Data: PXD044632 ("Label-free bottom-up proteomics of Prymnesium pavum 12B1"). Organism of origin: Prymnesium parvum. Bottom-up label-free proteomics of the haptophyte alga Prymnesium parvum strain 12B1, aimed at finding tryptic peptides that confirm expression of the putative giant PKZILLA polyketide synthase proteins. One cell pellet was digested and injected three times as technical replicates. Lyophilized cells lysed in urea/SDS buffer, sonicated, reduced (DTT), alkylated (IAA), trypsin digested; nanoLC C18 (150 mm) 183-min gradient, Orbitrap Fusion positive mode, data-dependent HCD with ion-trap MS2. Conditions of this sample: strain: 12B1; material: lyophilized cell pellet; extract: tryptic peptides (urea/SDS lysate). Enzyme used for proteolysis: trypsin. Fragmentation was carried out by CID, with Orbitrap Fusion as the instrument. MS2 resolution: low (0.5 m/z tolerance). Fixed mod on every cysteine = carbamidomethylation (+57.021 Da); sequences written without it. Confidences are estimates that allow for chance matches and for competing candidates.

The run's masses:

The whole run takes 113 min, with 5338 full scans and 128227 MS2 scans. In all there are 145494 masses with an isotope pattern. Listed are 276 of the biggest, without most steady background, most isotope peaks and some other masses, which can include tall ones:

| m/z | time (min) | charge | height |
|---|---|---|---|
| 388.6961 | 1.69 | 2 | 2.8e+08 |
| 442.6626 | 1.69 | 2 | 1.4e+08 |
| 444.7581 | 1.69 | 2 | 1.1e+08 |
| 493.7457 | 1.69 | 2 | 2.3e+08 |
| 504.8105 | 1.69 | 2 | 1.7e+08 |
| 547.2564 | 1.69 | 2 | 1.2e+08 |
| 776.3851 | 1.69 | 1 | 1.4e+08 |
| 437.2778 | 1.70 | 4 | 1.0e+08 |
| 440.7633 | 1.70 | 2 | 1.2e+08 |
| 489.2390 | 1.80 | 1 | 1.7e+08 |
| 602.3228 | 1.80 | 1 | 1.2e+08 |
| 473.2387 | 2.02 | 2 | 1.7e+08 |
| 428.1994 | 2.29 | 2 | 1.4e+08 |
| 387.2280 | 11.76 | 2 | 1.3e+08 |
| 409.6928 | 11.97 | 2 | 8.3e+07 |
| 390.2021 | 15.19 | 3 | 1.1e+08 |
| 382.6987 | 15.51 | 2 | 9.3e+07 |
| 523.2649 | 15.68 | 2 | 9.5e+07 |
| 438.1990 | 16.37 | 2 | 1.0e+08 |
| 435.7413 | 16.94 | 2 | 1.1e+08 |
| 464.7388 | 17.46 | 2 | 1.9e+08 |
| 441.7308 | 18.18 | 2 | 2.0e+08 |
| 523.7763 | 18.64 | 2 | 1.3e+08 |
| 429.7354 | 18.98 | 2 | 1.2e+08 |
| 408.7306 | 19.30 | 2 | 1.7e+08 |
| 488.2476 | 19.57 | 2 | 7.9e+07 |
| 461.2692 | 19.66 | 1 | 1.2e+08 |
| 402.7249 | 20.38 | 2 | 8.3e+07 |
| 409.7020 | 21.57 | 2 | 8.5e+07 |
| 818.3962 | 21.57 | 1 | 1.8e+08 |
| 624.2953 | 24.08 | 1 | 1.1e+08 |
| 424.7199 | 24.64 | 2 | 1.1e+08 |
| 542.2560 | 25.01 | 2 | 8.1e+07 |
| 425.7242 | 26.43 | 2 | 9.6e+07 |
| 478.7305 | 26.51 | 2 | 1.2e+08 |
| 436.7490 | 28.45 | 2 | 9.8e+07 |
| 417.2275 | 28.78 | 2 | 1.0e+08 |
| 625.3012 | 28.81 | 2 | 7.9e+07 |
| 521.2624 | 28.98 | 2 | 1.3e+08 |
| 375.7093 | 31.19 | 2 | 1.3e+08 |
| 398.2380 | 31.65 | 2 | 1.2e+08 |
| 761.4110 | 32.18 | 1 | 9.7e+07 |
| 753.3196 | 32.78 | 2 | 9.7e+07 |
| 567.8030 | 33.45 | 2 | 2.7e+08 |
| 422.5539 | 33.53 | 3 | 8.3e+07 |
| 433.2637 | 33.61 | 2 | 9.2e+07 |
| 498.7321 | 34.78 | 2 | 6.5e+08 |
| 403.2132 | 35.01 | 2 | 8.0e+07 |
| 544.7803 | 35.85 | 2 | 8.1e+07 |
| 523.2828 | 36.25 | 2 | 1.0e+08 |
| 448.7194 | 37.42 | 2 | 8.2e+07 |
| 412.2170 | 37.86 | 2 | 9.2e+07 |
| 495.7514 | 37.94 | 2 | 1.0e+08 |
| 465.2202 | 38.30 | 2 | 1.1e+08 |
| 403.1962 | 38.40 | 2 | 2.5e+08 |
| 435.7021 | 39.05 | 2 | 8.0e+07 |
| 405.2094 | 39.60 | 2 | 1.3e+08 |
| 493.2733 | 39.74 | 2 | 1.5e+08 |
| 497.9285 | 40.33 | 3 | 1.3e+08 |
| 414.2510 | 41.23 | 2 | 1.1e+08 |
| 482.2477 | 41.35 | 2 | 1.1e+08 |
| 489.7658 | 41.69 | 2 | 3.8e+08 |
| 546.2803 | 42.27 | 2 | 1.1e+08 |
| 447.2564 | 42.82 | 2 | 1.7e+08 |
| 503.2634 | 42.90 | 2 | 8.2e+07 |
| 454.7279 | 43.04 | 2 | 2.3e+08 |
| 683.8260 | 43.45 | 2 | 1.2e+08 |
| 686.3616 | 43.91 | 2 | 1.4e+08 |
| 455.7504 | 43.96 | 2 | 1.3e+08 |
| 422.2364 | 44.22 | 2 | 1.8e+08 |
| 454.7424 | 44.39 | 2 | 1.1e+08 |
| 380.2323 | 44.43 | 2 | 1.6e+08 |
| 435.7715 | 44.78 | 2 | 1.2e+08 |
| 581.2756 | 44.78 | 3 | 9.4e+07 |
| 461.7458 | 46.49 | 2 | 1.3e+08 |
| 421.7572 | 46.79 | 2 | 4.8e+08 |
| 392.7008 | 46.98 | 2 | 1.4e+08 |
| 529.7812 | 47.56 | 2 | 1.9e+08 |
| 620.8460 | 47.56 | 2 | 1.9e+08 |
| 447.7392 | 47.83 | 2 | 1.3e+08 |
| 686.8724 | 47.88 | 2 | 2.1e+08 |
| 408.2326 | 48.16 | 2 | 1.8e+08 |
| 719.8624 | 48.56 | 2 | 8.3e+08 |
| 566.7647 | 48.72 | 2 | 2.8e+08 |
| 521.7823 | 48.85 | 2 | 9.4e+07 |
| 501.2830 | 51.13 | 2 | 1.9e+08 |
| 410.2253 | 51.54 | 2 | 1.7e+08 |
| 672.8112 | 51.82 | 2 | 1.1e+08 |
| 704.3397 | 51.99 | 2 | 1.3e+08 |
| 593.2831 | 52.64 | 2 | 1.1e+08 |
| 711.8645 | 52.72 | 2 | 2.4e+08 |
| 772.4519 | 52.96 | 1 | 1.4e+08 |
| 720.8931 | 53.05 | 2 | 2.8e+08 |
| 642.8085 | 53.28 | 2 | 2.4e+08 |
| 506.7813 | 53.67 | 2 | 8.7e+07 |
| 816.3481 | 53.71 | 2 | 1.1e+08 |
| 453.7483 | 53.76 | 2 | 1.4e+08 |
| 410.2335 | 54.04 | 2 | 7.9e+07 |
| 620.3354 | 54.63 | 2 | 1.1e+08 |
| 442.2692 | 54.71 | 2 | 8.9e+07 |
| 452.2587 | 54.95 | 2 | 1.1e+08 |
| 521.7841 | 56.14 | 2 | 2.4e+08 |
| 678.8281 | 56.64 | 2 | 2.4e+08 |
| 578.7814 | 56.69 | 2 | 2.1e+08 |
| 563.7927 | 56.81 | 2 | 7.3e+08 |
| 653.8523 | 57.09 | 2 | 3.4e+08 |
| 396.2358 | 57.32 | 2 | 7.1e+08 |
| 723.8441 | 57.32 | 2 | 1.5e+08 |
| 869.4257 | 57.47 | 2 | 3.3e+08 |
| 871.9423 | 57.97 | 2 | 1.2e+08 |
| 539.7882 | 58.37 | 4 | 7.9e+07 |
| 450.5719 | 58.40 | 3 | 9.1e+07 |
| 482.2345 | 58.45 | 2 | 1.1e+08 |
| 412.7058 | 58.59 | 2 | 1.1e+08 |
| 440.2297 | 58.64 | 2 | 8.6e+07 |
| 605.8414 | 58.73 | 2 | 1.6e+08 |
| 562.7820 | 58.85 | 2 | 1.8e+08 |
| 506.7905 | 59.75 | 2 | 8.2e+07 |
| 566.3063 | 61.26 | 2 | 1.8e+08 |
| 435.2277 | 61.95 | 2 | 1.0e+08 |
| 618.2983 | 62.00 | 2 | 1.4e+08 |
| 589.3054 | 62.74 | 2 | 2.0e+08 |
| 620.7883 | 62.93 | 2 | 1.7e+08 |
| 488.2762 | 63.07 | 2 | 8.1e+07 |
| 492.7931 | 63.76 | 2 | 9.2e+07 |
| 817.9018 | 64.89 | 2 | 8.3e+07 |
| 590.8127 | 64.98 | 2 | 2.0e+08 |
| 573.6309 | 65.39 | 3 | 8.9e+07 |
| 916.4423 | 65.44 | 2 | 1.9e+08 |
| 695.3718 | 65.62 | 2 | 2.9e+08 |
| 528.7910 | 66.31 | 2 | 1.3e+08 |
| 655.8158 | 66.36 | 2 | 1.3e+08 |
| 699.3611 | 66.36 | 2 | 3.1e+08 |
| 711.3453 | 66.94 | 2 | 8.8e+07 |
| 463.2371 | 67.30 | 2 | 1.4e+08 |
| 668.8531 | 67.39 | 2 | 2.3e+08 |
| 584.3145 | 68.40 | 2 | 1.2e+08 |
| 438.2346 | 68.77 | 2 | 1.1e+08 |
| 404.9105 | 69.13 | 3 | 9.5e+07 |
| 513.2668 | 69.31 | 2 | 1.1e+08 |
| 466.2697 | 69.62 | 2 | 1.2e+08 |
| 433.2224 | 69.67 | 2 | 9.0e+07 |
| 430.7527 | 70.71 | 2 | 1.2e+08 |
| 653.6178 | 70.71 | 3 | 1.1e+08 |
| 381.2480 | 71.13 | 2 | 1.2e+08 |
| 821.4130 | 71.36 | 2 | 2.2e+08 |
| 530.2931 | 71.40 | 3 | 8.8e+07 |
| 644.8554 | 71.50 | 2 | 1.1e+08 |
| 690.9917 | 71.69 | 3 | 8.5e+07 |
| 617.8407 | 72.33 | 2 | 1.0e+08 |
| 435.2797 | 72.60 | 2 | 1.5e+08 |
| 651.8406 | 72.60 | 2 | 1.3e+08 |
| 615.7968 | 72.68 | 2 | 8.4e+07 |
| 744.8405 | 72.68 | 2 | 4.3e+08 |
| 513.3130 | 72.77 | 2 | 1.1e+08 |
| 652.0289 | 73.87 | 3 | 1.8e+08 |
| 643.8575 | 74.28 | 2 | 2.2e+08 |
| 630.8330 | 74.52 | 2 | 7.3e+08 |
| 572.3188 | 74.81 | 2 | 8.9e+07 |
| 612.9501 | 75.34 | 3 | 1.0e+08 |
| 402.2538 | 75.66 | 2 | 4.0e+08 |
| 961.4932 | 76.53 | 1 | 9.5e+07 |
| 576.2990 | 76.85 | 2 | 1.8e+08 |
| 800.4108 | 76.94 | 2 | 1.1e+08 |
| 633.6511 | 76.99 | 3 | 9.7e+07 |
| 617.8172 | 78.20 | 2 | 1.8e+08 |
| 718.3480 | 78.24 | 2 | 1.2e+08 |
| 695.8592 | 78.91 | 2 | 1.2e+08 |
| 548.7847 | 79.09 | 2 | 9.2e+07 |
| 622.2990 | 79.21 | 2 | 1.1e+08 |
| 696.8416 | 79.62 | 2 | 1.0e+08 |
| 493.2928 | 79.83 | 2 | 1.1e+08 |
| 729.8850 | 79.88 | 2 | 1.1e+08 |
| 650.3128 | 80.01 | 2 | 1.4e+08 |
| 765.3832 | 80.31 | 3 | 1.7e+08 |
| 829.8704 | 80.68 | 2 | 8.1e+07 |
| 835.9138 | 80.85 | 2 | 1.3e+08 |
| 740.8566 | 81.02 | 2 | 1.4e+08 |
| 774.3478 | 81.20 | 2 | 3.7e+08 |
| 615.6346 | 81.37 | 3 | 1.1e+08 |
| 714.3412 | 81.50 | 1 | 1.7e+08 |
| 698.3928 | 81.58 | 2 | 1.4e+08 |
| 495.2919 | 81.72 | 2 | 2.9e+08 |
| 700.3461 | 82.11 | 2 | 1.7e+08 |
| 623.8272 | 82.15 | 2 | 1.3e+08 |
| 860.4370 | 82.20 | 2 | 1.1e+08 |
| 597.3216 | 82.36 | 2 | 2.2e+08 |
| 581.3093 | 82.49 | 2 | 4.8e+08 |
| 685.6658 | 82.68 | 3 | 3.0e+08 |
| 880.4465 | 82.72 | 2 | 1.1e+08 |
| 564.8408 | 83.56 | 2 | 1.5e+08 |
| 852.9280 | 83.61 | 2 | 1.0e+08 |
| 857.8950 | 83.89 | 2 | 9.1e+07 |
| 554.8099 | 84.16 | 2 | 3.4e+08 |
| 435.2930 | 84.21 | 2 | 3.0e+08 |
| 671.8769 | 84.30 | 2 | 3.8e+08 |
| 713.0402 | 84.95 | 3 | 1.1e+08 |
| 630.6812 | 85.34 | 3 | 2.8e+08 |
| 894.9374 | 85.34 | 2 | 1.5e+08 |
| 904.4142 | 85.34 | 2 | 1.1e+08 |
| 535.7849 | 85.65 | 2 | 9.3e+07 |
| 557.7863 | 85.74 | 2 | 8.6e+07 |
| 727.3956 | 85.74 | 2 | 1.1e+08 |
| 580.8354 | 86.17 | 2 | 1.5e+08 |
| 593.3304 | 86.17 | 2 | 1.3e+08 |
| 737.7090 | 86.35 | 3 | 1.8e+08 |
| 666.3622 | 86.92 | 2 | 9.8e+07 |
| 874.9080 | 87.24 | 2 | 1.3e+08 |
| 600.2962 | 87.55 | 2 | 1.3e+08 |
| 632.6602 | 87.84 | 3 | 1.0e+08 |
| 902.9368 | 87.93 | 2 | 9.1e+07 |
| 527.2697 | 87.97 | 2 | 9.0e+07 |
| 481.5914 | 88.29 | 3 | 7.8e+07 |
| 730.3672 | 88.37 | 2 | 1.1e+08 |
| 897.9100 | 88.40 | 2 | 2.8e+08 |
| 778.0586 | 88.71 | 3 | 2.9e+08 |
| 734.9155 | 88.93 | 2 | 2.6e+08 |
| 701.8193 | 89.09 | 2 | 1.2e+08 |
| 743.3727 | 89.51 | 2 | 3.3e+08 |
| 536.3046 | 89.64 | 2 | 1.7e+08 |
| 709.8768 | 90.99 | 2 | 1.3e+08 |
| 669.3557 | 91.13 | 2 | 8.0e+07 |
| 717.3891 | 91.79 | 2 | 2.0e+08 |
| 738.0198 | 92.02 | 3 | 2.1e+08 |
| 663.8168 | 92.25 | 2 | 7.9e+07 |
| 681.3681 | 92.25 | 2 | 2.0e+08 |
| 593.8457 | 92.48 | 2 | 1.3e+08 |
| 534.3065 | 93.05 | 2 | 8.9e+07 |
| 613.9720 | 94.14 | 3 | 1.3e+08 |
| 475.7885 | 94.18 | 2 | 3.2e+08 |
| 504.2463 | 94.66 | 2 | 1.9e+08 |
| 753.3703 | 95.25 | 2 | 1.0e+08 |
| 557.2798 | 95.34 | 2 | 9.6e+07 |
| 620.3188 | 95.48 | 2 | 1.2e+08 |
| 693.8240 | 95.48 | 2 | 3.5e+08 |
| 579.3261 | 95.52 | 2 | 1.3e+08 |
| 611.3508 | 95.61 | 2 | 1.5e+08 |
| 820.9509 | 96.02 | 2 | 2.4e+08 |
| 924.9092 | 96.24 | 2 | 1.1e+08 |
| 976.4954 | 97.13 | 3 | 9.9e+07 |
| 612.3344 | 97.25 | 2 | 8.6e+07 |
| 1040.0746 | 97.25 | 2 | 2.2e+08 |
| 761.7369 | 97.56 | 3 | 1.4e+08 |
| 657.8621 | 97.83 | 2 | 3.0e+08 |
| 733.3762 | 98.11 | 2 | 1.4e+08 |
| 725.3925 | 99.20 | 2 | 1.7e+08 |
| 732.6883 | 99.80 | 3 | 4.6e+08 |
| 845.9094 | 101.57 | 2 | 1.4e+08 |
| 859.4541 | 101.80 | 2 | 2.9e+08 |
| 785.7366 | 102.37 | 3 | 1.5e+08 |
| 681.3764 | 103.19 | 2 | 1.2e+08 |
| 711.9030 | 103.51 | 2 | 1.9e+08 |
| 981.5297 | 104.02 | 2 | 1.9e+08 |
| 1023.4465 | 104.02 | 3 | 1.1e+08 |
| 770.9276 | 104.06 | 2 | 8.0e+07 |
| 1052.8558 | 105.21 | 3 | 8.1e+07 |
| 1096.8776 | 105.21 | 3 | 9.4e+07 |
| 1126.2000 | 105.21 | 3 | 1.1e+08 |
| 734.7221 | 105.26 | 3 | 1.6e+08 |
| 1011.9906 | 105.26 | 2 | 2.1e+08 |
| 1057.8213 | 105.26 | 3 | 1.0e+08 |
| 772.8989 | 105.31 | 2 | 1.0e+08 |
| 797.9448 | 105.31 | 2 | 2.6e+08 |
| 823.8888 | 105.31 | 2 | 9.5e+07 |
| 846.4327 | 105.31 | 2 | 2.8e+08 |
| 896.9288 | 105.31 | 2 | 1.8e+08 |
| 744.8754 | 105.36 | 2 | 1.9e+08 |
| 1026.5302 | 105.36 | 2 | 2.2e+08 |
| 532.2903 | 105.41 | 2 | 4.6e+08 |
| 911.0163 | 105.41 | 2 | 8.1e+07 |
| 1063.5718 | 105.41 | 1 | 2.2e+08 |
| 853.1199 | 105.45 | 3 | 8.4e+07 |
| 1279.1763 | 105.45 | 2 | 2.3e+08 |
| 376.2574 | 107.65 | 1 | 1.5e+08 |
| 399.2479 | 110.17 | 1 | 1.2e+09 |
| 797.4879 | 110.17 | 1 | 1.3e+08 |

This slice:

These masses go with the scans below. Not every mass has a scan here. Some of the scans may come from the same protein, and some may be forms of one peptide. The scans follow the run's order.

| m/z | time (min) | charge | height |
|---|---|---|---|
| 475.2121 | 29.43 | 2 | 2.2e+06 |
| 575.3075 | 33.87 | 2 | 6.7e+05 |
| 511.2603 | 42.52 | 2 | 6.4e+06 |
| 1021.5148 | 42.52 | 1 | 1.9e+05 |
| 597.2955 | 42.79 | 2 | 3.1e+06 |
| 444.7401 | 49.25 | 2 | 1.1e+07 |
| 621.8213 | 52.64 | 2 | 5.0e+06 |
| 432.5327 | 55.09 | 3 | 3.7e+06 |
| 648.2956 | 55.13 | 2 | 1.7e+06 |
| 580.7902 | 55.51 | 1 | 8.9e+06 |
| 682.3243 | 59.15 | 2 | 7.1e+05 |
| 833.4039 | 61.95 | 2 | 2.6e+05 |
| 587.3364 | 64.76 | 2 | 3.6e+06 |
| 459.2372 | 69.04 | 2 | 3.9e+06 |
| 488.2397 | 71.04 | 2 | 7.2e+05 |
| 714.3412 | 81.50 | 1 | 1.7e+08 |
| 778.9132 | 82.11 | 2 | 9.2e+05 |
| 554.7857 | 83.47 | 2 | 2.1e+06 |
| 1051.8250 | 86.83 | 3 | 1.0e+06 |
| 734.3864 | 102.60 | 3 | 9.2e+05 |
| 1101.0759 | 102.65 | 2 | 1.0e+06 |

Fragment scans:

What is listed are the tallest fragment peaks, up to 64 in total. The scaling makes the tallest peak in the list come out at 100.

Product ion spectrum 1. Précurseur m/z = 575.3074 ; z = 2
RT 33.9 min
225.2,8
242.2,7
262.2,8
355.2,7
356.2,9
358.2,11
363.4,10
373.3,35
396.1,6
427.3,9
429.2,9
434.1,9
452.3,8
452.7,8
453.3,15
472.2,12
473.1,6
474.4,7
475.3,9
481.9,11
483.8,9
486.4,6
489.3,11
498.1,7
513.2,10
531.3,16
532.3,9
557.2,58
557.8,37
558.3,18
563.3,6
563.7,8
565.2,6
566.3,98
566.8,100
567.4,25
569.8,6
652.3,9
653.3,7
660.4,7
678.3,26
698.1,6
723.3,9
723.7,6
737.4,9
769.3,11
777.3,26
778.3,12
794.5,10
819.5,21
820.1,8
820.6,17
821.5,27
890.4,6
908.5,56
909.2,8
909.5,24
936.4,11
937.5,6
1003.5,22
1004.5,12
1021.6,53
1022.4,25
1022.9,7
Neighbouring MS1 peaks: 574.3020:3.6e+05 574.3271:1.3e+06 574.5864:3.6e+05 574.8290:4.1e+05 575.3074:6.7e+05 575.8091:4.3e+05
Likeliest peptide: KLTEFGTPEK (near certain, 99%)
Peak identities: 373.3 is y3 +PEK | 474.4 is y4 +T | 531.3 is y5 +G | 678.3 is y6 +F | 908.5 is y8 +TE | 1021.6 is y9 +L | 242.2 is b2 +KL | 472.2 is b4 +TE | 777.3 is b7 +FGT | 1003.5 is b9 +PE | 355.2 is y3-H2O | 356.2 is y3-NH3 | 660.4 is y6-H2O | 890.4 is y8-H2O | 225.2 is b2-NH3 | 566.3 is precursor-H2O(2+) | 778.3 is b7+i | 1022.4 is y9+i

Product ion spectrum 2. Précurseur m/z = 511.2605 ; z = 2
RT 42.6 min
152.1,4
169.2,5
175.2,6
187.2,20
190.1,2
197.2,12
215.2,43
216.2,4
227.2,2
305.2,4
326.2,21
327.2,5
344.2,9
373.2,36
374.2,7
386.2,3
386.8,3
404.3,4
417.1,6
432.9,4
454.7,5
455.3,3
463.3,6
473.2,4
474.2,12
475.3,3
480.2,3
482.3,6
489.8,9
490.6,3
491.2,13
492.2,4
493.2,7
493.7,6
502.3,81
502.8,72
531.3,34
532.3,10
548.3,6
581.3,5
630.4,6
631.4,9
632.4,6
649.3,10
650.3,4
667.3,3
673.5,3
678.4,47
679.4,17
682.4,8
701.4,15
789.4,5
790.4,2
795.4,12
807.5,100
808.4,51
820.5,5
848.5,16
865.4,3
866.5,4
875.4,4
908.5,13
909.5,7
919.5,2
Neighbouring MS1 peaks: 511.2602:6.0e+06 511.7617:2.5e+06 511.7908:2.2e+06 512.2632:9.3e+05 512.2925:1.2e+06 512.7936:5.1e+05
Relative to scan 1, this peptide measures about 128.09 Da lighter. Shared peaks include scan 1's y3, y4, y5, y6 and y8. Moved by the same mass: that scan's b4 to 344.2 (b3 here), b7 to 649.3 (b6 here), b9 to 875.4 (b8 here).
Likeliest peptide: LTEFGTPEK (near certain, 99%)
Peak identities: 373.2 is y3 +PEK | 474.2 is y4 +T | 531.3 is y5 +G | 678.4 is y6 +F | 807.5 is y7 +E | 404.3 is y7(2+) | 908.5 is y8 +T | 215.2 is b2 +LT | 344.2 is b3 +E | 491.2 is b4 +F | 548.3 is b5 +G | 649.3 is b6 +T | 875.4 is b8 +PE | 789.4 is y7-H2O | 197.2 is b2-H2O | 326.2 is b3-H2O | 473.2 is b4-H2O | 631.4 is b6-H2O | 187.2 is a2 | 463.3 is a4 | 502.3 is precursor-H2O(2+) | 374.2 is y3+i | 475.3 is y4+i | 492.2 is b4+i | 532.3 is y5+i | 650.3 is b6+i | 679.4 is y6+i | 808.4 is y7+i | 909.5 is y8+i

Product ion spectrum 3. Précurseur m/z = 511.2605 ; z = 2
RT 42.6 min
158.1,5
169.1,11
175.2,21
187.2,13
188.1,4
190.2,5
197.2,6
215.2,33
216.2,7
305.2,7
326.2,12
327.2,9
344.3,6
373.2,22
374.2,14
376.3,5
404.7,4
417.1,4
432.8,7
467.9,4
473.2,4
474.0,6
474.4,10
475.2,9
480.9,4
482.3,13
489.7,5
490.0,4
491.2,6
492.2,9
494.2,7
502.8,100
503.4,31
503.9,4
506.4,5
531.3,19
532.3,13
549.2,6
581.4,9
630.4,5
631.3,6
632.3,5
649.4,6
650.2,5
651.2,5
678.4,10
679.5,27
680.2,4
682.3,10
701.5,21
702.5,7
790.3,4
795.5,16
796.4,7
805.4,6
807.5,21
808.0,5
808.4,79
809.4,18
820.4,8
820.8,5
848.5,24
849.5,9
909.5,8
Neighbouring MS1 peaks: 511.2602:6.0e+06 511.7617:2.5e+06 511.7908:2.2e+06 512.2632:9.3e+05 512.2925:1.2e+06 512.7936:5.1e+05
The same precursor as scan 2 and at about the same time. Recurring here: that scan's b3, b4, b6, y3, y4, y5, y6 and y7.
Likeliest peptide: LTEFGTPEK (near certain, 99%)
Peak identities: 373.2 is y3 +PEK | 474.4 is y4 +T | 531.3 is y5 +G | 678.4 is y6 +F | 807.5 is y7 +E | 215.2 is b2 +LT | 344.3 is b3 +E | 491.2 is b4 +F | 649.4 is b6 +GT | 790.3 is y7-NH3 | 197.2 is b2-H2O | 326.2 is b3-H2O | 631.3 is b6-H2O | 187.2 is a2

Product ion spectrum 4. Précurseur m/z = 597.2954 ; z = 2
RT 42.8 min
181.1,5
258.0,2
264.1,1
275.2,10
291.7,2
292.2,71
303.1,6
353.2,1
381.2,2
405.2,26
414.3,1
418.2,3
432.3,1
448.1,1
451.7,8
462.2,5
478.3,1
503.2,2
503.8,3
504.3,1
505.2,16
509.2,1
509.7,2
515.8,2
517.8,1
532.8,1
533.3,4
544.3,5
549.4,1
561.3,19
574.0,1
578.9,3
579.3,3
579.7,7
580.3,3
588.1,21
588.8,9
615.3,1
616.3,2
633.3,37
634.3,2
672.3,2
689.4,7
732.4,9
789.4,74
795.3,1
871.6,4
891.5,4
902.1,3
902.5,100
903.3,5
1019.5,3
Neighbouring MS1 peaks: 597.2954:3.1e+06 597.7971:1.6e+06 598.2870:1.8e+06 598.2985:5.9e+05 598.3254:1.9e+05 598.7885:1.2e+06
Likeliest peptide: YQIGVQSDGAR (near certain, 99%)
Peak identities: 303.1 is y3 +GAR | 418.2 is y4 +D | 505.2 is y5 +S | 633.3 is y6 +Q | 732.4 is y7 +V | 789.4 is y8 +G | 902.5 is y9 +I | 451.7 is y9(2+) | 292.2 is b2 +YQ | 405.2 is b3 +I | 462.2 is b4 +G | 561.3 is b5 +V | 689.4 is b6 +Q | 891.5 is b8 +SD | 1019.5 is b10 +GA | 275.2 is b2-NH3 | 544.3 is b5-NH3 | 533.3 is a5 | 588.1 is precursor-H2O(2+) | 634.3 is y6+i

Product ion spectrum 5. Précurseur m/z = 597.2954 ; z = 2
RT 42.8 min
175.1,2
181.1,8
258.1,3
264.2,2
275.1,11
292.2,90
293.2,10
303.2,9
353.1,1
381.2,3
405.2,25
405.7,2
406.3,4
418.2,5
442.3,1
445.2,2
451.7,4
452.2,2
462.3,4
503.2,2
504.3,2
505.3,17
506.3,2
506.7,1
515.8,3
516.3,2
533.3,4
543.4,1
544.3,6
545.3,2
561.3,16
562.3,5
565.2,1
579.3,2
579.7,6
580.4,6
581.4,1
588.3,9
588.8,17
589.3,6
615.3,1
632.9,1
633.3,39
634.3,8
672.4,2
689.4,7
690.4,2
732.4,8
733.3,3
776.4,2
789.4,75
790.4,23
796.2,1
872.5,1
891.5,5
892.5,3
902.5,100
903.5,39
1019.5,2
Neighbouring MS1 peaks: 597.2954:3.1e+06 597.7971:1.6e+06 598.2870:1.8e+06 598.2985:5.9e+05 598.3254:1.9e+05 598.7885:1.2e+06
The same precursor as scan 4 and at about the same time. Shared peaks include scan 4's y3, y4, y5, y6, y7, y8, y9 and y9(2+).
Likeliest peptide: YQIGVQSDGAR (near certain, 99%)
Peak identities: 303.2 is y3 +GAR | 418.2 is y4 +D | 505.3 is y5 +S | 633.3 is y6 +Q | 732.4 is y7 +V | 789.4 is y8 +G | 902.5 is y9 +I | 451.7 is y9(2+) | 515.8 is y10(2+) +Q | 292.2 is b2 +YQ | 405.2 is b3 +I | 462.3 is b4 +G | 561.3 is b5 +V | 689.4 is b6 +Q | 776.4 is b7 +S | 891.5 is b8 +D | 1019.5 is b10 +GA | 275.1 is b2-NH3 | 543.4 is b5-H2O | 544.3 is b5-NH3 | 672.4 is b6-NH3 | 264.2 is a2 | 533.3 is a5 | 588.3 is precursor-H2O(2+) | 506.3 is y5+i | 545.3 is b5-NH3+i | 562.3 is b5+i | 634.3 is y6+i | 690.4 is b6+i | 733.3 is y7+i | 790.4 is y8+i | 892.5 is b8+i | 903.5 is y9+i

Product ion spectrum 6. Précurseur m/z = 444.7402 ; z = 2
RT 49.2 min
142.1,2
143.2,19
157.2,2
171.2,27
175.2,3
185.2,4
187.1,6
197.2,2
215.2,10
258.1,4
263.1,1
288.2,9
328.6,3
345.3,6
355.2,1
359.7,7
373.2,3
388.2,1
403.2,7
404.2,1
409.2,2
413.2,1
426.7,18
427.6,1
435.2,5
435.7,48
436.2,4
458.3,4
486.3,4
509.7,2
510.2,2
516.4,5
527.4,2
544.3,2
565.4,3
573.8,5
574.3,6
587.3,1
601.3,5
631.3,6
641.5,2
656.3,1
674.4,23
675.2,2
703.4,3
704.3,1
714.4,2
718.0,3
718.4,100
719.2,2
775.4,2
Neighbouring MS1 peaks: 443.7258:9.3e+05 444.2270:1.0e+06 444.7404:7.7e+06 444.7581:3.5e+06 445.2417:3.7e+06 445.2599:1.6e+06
Likeliest peptide: AVSDLDLR (near certain, 99%)
Peak identities: 175.2 is y1 +R | 288.2 is y2 +L | 403.2 is y3 +D | 516.4 is y4 +L | 631.3 is y5 +D | 718.4 is y6 +S | 359.7 is y6(2+) | 171.2 is b2 +AV | 258.1 is b3 +S | 373.2 is b4 +D | 486.3 is b5 +L | 601.3 is b6 +D | 714.4 is b7 +L | 157.2 is y1-H2O | 143.2 is a2 | 458.3 is a5 | 435.7 is precursor-H2O(2+) | 404.2 is y3+i | 719.2 is y6+i

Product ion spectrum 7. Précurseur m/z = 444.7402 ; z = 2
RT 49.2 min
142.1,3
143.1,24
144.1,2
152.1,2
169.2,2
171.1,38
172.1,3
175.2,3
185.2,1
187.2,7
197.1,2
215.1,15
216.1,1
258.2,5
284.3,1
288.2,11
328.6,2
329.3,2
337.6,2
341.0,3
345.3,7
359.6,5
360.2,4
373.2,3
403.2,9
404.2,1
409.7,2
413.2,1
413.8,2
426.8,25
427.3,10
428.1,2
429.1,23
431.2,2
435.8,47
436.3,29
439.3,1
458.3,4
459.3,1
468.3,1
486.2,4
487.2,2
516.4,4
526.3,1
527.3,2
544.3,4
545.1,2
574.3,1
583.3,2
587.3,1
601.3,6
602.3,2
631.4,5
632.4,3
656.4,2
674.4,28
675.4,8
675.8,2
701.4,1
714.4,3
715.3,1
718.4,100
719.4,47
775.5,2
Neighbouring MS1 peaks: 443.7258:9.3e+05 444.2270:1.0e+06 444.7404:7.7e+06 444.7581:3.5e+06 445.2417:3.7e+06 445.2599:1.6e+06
Same precursor as scan 6 and at about the same time. Shared peaks include that scan's b6, b7, y1, y2, y3, y4, y5 and y6.
Likeliest peptide: AVSDLDLR (near certain, 99%)
Peak identities: 175.2 is y1 +R | 288.2 is y2 +L | 403.2 is y3 +D | 516.4 is y4 +L | 631.4 is y5 +D | 718.4 is y6 +S | 171.1 is b2 +AV | 258.2 is b3 +S | 373.2 is b4 +D | 486.2 is b5 +L | 601.3 is b6 +D | 714.4 is b7 +L | 143.1 is a2 | 345.3 is a4 | 458.3 is a5 | 435.8 is precursor-H2O(2+) | 404.2 is y3+i | 487.2 is b5+i | 602.3 is b6+i | 715.3 is b7+i | 719.4 is y6+i

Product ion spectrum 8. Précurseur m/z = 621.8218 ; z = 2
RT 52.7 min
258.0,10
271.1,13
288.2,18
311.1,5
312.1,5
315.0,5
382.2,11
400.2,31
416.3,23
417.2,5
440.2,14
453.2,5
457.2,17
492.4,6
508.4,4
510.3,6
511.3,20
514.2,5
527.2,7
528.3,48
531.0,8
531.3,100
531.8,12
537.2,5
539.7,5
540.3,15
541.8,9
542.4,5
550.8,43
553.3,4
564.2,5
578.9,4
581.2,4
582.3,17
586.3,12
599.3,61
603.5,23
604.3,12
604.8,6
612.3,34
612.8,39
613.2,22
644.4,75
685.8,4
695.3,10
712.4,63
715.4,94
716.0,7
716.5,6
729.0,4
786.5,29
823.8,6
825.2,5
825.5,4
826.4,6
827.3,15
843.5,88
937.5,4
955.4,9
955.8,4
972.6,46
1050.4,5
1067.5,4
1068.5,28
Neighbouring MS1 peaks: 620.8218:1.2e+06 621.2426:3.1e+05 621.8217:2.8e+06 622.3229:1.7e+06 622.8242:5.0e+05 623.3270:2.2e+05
Likeliest peptide: AAQEGAALDQLR (near certain, 99%)
Peak identities: 288.2 is y2 +LR | 416.3 is y3 +Q | 531.3 is y4 +D | 644.4 is y5 +L | 715.4 is y6 +A | 786.5 is y7 +A | 843.5 is y8 +G | 972.6 is y9 +E | 550.8 is y10(2+) +Q | 586.3 is y11(2+) +A | 271.1 is b3 +AAQ | 400.2 is b4 +E | 457.2 is b5 +G | 528.3 is b6 +A | 599.3 is b7 +A | 712.4 is b8 +L | 827.3 is b9 +D | 1068.5 is b11 +QL | 514.2 is y4-NH3 | 825.5 is y8-H2O | 826.4 is y8-NH3 | 541.8 is y10-H2O(2+) | 382.2 is b4-H2O | 440.2 is b5-NH3 | 510.3 is b6-H2O | 511.3 is b6-NH3 | 581.2 is b7-H2O | 582.3 is b7-NH3 | 695.3 is b8-NH3 | 937.5 is b10-H2O | 612.8 is precursor-H2O(2+) | 417.2 is y3+i

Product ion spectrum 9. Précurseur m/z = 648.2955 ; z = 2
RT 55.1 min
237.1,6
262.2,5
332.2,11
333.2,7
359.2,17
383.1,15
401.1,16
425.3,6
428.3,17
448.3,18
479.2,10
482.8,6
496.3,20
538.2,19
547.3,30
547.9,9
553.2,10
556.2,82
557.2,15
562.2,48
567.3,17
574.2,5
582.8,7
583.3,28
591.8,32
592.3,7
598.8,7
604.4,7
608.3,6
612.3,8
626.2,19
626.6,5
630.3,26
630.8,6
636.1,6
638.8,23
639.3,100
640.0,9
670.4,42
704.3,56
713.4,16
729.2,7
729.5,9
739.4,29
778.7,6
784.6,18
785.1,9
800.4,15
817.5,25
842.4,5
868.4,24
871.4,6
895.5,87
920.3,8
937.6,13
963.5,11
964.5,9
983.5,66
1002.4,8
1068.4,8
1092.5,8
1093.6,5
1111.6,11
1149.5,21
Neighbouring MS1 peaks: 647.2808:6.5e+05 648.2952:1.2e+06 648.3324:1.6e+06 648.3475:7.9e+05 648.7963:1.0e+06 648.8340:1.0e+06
Likeliest peptide: SDEFLHAYADK (near certain, 99%)
Peak identities: 262.2 is y2 +DK | 333.2 is y3 +A | 496.3 is y4 +Y | 567.3 is y5 +A | 704.3 is y6 +H | 817.5 is y7 +L | 964.5 is y8 +F | 482.8 is y8(2+) | 547.3 is y9(2+) +E | 332.2 is b3 +SDE | 479.2 is b4 +F | 592.3 is b5 +L | 729.2 is b6 +H | 800.4 is b7 +A | 963.5 is b8 +Y | 1149.5 is b10 +AD | 574.2 is b5-H2O | 639.3 is precursor-H2O(2+)

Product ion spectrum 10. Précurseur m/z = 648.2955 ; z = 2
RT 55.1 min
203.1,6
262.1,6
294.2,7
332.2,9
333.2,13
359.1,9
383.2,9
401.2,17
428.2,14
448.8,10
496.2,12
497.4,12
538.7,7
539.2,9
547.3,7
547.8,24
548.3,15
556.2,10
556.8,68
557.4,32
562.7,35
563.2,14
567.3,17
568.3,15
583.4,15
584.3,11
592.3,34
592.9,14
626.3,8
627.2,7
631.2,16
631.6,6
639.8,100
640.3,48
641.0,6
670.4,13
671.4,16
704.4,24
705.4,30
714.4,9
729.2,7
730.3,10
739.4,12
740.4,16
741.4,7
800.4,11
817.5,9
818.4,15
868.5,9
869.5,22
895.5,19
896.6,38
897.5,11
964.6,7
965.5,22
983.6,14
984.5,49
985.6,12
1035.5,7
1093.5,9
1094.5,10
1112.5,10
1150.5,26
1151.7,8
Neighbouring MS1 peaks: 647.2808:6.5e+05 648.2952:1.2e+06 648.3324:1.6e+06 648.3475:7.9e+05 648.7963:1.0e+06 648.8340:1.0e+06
The same precursor as scan 9 and at about the same time. The peaks in common include that scan's y2, y3, y4, y5, y6, y7, y8 and y9(2+).
Likeliest peptide: SDEFLHAYADK (near certain, 99%)
Peak identities: 262.1 is y2 +DK | 333.2 is y3 +A | 496.2 is y4 +Y | 567.3 is y5 +A | 704.4 is y6 +H | 817.5 is y7 +L | 964.6 is y8 +F | 1093.5 is y9 +E | 547.3 is y9(2+) | 203.1 is b2 +SD | 332.2 is b3 +E | 592.3 is b5 +FL | 729.2 is b6 +H | 800.4 is b7 +A | 640.3 is precursor-NH3(2+)

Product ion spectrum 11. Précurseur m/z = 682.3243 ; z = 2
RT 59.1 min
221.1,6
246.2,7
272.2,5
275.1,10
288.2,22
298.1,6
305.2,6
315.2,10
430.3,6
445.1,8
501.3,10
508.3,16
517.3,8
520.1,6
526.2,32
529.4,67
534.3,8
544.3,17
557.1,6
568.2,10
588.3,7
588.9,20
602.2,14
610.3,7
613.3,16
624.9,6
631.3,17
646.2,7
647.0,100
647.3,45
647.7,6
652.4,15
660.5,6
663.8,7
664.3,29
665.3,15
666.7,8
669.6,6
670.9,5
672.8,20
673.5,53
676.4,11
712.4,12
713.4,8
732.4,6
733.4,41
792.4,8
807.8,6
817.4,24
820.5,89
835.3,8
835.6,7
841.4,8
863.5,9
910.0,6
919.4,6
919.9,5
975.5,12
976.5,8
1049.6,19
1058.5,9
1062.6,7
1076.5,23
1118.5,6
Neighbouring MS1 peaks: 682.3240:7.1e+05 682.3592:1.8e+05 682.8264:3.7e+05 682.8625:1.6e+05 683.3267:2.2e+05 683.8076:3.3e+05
Likeliest peptide: EVESVSGFPGEAR (near certain, 99%)
Peak identities: 246.2 is y2 +AR | 529.4 is y5 +PGE | 676.4 is y6 +F | 733.4 is y7 +G | 820.5 is y8 +S | 919.4 is y9 +V | 445.1 is b4 | 544.3 is b5 +V | 631.3 is b6 +S | 835.3 is b8 +GF | 526.2 is b5-H2O | 613.3 is b6-H2O | 817.4 is b8-H2O | 673.5 is precursor-H2O(2+)

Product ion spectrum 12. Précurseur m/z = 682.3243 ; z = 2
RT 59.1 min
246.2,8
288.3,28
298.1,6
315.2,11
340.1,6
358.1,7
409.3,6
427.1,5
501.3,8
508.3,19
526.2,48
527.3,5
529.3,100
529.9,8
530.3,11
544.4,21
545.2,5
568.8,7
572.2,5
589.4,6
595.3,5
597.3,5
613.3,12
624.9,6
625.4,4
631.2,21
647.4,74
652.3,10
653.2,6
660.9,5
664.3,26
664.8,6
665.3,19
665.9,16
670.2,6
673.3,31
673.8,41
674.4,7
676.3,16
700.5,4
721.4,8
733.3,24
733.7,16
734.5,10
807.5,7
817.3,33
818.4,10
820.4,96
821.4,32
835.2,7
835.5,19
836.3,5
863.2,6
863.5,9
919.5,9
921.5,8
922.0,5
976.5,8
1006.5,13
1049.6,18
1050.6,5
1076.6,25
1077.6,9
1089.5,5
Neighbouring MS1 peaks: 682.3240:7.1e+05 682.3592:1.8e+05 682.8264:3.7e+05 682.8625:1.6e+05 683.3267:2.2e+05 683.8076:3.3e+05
The same precursor as scan 11 and at about the same time. The peaks in common include scan 11's b6, b8, y2, y5, y6, y7, y8 and y9.
Likeliest peptide: EVESVSGFPGEAR (near certain, 99%)
Peak identities: 246.2 is y2 +AR | 529.3 is y5 +PGE | 676.3 is y6 +F | 733.3 is y7 +G | 820.4 is y8 +S | 919.5 is y9 +V | 1006.5 is y10 +S | 544.4 is b5 | 631.2 is b6 +S | 835.5 is b8 +GF | 340.1 is b3-H2O | 526.2 is b5-H2O | 613.3 is b6-H2O | 670.2 is b7-H2O | 817.3 is b8-H2O | 673.8 is precursor-H2O(2+) | 527.3 is b5-H2O+i | 818.4 is b8-H2O+i | 821.4 is y8+i

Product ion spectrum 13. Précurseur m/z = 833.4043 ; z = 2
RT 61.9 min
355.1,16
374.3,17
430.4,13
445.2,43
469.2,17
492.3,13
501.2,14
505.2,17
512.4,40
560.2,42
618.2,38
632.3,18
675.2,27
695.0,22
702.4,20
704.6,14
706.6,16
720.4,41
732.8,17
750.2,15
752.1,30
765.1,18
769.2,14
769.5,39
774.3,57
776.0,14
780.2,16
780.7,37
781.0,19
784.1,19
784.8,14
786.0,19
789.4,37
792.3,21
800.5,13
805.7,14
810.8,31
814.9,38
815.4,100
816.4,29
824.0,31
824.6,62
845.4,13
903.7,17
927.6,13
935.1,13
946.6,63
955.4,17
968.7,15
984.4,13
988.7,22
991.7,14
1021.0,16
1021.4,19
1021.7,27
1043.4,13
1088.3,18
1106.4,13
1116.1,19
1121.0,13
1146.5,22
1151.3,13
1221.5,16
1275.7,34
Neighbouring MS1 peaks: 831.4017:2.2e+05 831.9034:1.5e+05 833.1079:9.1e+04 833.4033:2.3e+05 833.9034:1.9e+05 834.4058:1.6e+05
Likeliest peptide: KFDESLTAVDDAAQR (near certain, 99%)
Peak identities: 374.3 is y3 +AQR | 445.2 is y4 +A | 560.2 is y5 +D | 675.2 is y6 +D | 774.3 is y7 +V | 845.4 is y8 +A | 946.6 is y9 +T | 1146.5 is y11 +SL | 1275.7 is y12 +E | 769.5 is y14(2+) +FD | 720.4 is b6 | 1106.4 is b10 | 1221.5 is b11 +D | 702.4 is b6-H2O | 492.3 is a4 | 824.6 is precursor-H2O(2+)

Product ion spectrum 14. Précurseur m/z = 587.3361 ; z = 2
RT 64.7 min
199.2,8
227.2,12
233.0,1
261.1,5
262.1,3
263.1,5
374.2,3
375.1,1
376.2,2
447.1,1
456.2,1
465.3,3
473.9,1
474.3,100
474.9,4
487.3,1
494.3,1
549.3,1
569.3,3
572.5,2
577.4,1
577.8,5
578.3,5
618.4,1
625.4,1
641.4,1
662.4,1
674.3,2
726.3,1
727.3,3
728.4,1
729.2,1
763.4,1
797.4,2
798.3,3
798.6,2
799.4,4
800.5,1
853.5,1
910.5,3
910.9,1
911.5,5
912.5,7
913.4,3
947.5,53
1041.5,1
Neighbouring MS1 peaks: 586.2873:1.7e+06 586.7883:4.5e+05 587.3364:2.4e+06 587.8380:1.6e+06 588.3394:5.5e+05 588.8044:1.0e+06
Likeliest peptide: LLPSTLEVSSK (near certain, 99%)
Peak identities: 947.5 is y9 | 474.3 is y9(2+) | 227.2 is b2 +LL | 465.3 is y9-H2O(2+) | 199.2 is a2 | 912.5 is a9 | 578.3 is precursor-H2O(2+)

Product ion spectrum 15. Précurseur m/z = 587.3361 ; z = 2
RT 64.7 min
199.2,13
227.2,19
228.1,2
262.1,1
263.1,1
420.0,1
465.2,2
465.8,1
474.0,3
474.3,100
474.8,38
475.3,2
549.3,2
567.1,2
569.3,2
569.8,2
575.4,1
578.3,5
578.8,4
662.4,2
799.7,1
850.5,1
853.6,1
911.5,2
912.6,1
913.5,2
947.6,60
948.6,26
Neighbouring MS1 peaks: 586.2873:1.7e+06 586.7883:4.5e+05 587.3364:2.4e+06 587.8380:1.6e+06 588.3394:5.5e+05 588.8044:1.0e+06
Same precursor as scan 14 and at about the same time. Shared peaks include scan 14's b2, y9 and y9(2+).
Likeliest peptide: LLPSTLEVSSK (near certain, 99%)
Peak identities: 947.6 is y9 | 474.3 is y9(2+) | 227.2 is b2 +LL | 853.6 is b8 | 465.2 is y9-H2O(2+) | 199.2 is a2 | 578.3 is precursor-H2O(2+) | 948.6 is y9+i

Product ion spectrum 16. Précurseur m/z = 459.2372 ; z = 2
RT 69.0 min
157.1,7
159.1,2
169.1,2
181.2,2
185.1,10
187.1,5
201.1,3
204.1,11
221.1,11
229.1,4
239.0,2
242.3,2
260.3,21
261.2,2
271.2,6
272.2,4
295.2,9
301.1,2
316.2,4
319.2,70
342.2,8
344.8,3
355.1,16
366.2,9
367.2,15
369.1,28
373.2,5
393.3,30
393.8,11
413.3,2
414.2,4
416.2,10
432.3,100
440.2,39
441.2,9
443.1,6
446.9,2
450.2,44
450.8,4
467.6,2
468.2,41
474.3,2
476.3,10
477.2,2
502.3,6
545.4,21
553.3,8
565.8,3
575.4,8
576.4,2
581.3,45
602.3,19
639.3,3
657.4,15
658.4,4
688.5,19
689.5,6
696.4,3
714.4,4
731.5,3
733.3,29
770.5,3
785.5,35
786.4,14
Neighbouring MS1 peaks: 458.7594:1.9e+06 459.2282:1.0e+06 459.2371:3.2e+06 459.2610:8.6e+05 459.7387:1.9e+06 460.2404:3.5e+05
Likeliest peptide: EGWIIDGK (near certain, 99%)
Peak identities: 204.1 is y2 +GK | 319.2 is y3 +D | 432.3 is y4 +I | 545.4 is y5 +I | 731.5 is y6 +W | 366.2 is y6(2+) | 373.2 is b3 +EGW | 301.1 is y3-H2O | 414.2 is y4-H2O | 770.5 is y7-H2O | 169.1 is b2-H2O | 355.1 is b3-H2O | 468.2 is b4-H2O | 581.3 is b5-H2O | 696.4 is b6-H2O | 450.2 is precursor-H2O(2+)

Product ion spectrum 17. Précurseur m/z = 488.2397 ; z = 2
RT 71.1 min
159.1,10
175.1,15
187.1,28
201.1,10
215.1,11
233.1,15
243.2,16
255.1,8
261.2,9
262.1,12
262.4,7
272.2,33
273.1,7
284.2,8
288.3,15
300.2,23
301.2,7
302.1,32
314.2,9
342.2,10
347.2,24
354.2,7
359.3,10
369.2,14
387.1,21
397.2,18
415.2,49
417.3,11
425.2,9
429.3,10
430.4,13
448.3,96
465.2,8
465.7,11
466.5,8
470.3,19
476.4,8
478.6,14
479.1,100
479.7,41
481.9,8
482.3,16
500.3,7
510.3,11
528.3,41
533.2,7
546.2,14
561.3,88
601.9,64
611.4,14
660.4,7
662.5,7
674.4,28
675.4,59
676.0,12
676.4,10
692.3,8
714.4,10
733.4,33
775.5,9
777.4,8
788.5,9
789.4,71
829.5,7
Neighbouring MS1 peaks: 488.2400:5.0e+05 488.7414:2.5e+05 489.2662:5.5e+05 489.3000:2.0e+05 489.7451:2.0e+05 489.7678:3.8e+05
Likeliest peptide: ADDLIWDK (near certain, 99%)
Peak identities: 262.1 is y2 +DK | 448.3 is y3 +W | 561.3 is y4 +I | 674.4 is y5 +L | 789.4 is y6 +D | 187.1 is b2 +AD | 302.1 is b3 +D | 415.2 is b4 +L | 528.3 is b5 +I | 714.4 is b6 +W | 829.5 is b7 +D | 284.2 is b3-H2O | 397.2 is b4-H2O | 510.3 is b5-H2O | 500.3 is a5 | 479.1 is precursor-H2O(2+)

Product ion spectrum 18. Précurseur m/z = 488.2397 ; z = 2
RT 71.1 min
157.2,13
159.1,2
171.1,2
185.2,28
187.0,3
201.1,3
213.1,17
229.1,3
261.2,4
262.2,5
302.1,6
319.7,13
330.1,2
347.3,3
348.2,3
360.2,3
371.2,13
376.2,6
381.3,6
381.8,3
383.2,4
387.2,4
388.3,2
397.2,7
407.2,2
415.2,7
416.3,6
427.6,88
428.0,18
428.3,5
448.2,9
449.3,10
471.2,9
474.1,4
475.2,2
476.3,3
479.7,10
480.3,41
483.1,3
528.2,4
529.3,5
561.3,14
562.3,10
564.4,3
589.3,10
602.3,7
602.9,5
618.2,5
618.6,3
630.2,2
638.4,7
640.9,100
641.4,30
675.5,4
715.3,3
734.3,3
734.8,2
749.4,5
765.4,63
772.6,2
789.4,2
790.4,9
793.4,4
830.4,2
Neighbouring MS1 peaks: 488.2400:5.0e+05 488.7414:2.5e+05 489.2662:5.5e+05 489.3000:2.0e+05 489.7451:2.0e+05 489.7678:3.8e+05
The same precursor as scan 17 and at about the same time. Shared peaks include that scan's b2, b3, b4, b5, y2, y3, y4 and y6.
Likeliest peptide: ADDLIWDK (very likely, 90%)
Peak identities: 262.2 is y2 +DK | 448.2 is y3 +W | 561.3 is y4 +I | 789.4 is y6 +DL | 187.0 is b2 +AD | 302.1 is b3 +D | 415.2 is b4 +L | 528.2 is b5 +I | 397.2 is b4-H2O

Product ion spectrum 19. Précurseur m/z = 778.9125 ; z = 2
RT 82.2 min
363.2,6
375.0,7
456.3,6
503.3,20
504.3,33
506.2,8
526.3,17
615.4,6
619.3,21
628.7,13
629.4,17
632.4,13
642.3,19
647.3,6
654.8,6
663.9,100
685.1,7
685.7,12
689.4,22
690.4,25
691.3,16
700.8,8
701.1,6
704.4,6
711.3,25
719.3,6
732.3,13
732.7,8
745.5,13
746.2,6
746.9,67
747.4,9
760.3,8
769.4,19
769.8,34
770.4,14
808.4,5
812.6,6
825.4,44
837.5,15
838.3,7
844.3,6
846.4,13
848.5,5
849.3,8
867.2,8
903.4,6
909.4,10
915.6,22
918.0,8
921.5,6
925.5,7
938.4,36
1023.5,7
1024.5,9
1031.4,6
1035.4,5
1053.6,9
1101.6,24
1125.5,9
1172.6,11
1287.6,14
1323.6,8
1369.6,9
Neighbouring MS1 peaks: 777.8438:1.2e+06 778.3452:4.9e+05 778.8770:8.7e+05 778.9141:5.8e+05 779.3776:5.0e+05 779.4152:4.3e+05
Likeliest peptide: TEPQSVAVIQDTLR (near certain, 99%)
Peak identities: 504.3 is y4 | 632.4 is y5 +Q | 745.5 is y6 +I | 915.6 is y8 +AV | 1101.6 is y10 +SV | 663.9 is y12(2+) +PQ | 456.3 is b4 | 642.3 is b6 +SV | 812.6 is b8 +AV | 925.5 is b9 +I | 1053.6 is b10 +Q | 654.8 is y12-H2O(2+) | 526.3 is b5-NH3 | 769.8 is precursor-H2O(2+)

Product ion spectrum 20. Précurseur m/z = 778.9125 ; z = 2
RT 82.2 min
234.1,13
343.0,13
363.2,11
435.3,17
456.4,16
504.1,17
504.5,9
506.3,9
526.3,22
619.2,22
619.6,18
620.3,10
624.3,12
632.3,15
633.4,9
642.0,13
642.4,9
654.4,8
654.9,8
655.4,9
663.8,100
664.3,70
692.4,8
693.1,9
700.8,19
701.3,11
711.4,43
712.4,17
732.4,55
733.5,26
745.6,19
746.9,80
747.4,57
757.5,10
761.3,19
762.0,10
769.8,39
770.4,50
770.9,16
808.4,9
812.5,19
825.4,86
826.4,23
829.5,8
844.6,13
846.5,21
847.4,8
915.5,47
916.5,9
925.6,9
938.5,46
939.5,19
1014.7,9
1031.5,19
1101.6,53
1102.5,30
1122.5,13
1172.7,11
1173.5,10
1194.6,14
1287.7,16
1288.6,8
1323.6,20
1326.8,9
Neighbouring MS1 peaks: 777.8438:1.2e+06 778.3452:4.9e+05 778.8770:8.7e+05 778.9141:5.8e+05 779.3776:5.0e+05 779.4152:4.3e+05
Same precursor as scan 19 and at about the same time. Shared peaks include that scan's b8, b9, y4, y5, y6, y8, y10 and y12(2+).
Likeliest peptide: TEPQSVAVIQDTLR (near certain, 99%)
Peak identities: 504.1 is y4 | 632.3 is y5 +Q | 745.6 is y6 +I | 844.6 is y7 +V | 915.5 is y8 +A | 1014.7 is y9 +V | 1101.6 is y10 +S | 1326.8 is y12 +PQ | 663.8 is y12(2+) | 456.4 is b4 | 642.4 is b6 +SV | 812.5 is b8 +AV | 925.6 is b9 +I | 526.3 is b5-NH3 | 624.3 is b6-H2O | 770.4 is precursor-H2O(2+) | 916.5 is y8+i | 1102.5 is y10+i

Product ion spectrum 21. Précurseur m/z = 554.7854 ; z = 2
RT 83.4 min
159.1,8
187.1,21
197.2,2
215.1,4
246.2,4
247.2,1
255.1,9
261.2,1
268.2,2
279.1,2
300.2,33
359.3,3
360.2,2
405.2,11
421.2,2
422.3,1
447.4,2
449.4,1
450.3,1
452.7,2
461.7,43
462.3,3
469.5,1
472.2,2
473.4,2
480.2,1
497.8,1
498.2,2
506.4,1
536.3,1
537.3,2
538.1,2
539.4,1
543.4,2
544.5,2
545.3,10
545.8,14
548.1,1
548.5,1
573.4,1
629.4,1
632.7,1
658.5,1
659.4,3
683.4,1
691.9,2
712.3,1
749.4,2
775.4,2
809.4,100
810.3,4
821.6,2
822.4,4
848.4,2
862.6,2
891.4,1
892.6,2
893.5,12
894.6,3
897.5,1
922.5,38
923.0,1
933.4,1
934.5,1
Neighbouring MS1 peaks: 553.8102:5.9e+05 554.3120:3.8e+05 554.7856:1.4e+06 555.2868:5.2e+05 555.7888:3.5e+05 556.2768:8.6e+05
Likeliest peptide: SVLPTMFDAK (near certain, 99%)
Peak identities: 809.4 is y7 | 405.2 is y7(2+) | 922.5 is y8 +L | 461.7 is y8(2+) | 187.1 is b2 +SV | 300.2 is b3 +L | 462.3 is y4-H2O | 159.1 is a2 | 545.8 is precursor-H2O(2+) | 810.3 is y7+i

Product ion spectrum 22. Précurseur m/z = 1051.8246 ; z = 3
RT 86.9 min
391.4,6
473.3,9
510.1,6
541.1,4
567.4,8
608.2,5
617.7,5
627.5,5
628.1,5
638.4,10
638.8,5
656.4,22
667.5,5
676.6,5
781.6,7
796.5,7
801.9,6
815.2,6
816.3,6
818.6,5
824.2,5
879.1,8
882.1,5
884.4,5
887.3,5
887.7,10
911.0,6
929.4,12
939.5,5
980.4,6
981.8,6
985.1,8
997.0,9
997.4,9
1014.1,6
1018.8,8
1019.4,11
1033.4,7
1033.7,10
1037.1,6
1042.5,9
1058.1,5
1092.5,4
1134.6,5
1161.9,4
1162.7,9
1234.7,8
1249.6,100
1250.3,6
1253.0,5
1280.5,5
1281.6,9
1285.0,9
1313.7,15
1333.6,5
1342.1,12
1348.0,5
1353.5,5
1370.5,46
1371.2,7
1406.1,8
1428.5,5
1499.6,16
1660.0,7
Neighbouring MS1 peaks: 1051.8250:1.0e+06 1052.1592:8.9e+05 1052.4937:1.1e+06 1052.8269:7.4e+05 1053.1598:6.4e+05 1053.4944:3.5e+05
Likeliest peptide: EAAAAGGGAPSVCCLACAGGIKDNTVSFTNVK (very likely, 90%)
Peak identities: 608.2 is y5 | 1249.6 is y23(2+) | 1285.0 is y24(2+) +A | 1313.7 is y25(2+) +G | 1342.1 is y26(2+) +G | 1370.5 is y27(2+) +G | 1406.1 is y28(2+) +A | 656.4 is b9 | 939.5 is b12 +PSV | 1234.7 is y11-H2O | 510.1 is b7-H2O | 567.4 is b8-H2O | 638.4 is b9-H2O | 1019.4 is y19-H2O(2+) or y19-NH3(2+)

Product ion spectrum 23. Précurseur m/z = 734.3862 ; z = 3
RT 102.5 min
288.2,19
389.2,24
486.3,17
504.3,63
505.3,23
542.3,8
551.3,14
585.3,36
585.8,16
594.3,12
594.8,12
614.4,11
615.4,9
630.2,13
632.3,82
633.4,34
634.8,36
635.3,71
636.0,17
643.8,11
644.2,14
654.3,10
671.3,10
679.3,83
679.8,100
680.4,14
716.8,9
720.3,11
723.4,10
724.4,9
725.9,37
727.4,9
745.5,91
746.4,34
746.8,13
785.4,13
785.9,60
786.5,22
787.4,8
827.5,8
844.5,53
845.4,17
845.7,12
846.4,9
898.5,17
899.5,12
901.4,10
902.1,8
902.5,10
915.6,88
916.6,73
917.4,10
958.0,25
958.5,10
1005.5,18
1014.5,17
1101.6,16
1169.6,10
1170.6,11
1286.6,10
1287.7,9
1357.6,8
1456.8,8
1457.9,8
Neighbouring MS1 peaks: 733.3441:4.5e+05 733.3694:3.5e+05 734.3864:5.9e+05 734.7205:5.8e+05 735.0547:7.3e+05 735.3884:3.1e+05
Likeliest peptide: FLQGPQTEAQSVAVIQDTLR (near certain, 99%)
Peak identities: 288.2 is y2 +LR | 504.3 is y4 +DT | 632.3 is y5 +Q | 745.5 is y6 +I | 844.5 is y7 +V | 915.6 is y8 +A | 1101.6 is y10 +SV | 671.3 is b6 | 901.4 is b8 +TE | 594.3 is b11(2+) +AQS | 1286.6 is b12 +V | 643.8 is b12(2+) | 1357.6 is b13 +A | 679.3 is b13(2+) | 1456.8 is b14 +V | 785.9 is b15(2+) +I | 486.3 is y4-H2O | 614.4 is y5-H2O | 727.4 is y6-H2O | 827.5 is y7-NH3 | 654.3 is b6-NH3 | 585.3 is b11-H2O(2+) | 634.8 is b12-H2O(2+) | 389.2 is b3 or y3 | 1014.5 is y9 or b19(2+) | 505.3 is y4+i | 633.4 is y5+i | 746.4 is y6+i | 845.4 is y7+i | 1287.7 is b12+i | 1457.9 is b14+i

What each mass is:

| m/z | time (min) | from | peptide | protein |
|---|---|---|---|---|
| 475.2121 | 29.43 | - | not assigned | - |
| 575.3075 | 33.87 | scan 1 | KLTEFGTPEK | EF-hand domain-containing protein (A0AB34JY38) |
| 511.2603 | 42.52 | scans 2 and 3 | LTEFGTPEK | EF-hand domain-containing protein (A0AB34JY38) |
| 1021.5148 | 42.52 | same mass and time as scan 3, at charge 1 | LTEFGTPEK | EF-hand domain-containing protein (A0AB34JY38) |
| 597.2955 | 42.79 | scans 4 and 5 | YQIGVQSDGAR | LOV domain-containing protein (A0AB34K2J2) |
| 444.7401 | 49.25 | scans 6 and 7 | AVSDLDLR | EF-hand domain-containing protein (A0AB34JY38) |
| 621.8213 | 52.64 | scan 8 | AAQEGAALDQLR | LOV domain-containing protein (A0AB34K2J2) |
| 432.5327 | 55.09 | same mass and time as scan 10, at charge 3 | SDEFLHAYADK | EF-hand domain-containing protein (A0AB34JY38) |
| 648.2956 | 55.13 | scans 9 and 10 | SDEFLHAYADK | EF-hand domain-containing protein (A0AB34JY38) |
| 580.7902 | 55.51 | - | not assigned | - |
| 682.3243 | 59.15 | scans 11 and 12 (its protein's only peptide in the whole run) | EVESVSGFPGEAR | Thioredoxin domain-containing protein (A0AB34INM6) (rests on one peptide) |
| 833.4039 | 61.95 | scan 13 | KFDESLTAVDDAAQR | LOV domain-containing protein (A0AB34K2J2) |
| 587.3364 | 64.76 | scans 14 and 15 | LLPSTLEVSSK | LOV domain-containing protein (A0AB34K2J2) |
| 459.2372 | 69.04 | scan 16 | EGWIIDGK | EF-hand domain-containing protein (A0AB34JY38) |
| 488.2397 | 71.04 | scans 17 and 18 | ADDLIWDK | LOV domain-containing protein (A0AB34K2J2) |
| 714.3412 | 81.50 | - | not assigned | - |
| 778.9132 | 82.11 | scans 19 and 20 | TEPQSVAVIQDTLR | a variant or close relative of LOV domain-containing protein (A0AB34K2J2) |
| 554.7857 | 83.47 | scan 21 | SVLPTMFDAK | LOV domain-containing protein (A0AB34K2J2) |
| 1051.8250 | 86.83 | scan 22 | EAAAAGGGAPSVCCLACAGGIKDNTVSFTNVK | EF-hand domain-containing protein (A0AB34JY38) |
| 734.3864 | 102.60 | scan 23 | FLQGPQTEAQSVAVIQDTLR | LOV domain-containing protein (A0AB34K2J2) |
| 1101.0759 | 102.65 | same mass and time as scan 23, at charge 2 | FLQGPQTEAQSVAVIQDTLR | LOV domain-containing protein (A0AB34K2J2) |

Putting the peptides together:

- Scans 1, 2, 3, 6, 7, 9, 10, 16 and 22: 6 peptides of EF-hand domain-containing protein (AB1Y20_020672, A0AB34JY38). These scans cover residues 133-172, 268-277, 301-308 and 418-428 of its 463 residues.
- Scans 4, 5, 8, 13, 14, 15, 17, 18, 19, 20, 21 and 23: 8 peptides of LOV domain-containing protein (AB1Y20_009768, A0AB34K2J2) or of its close relatives.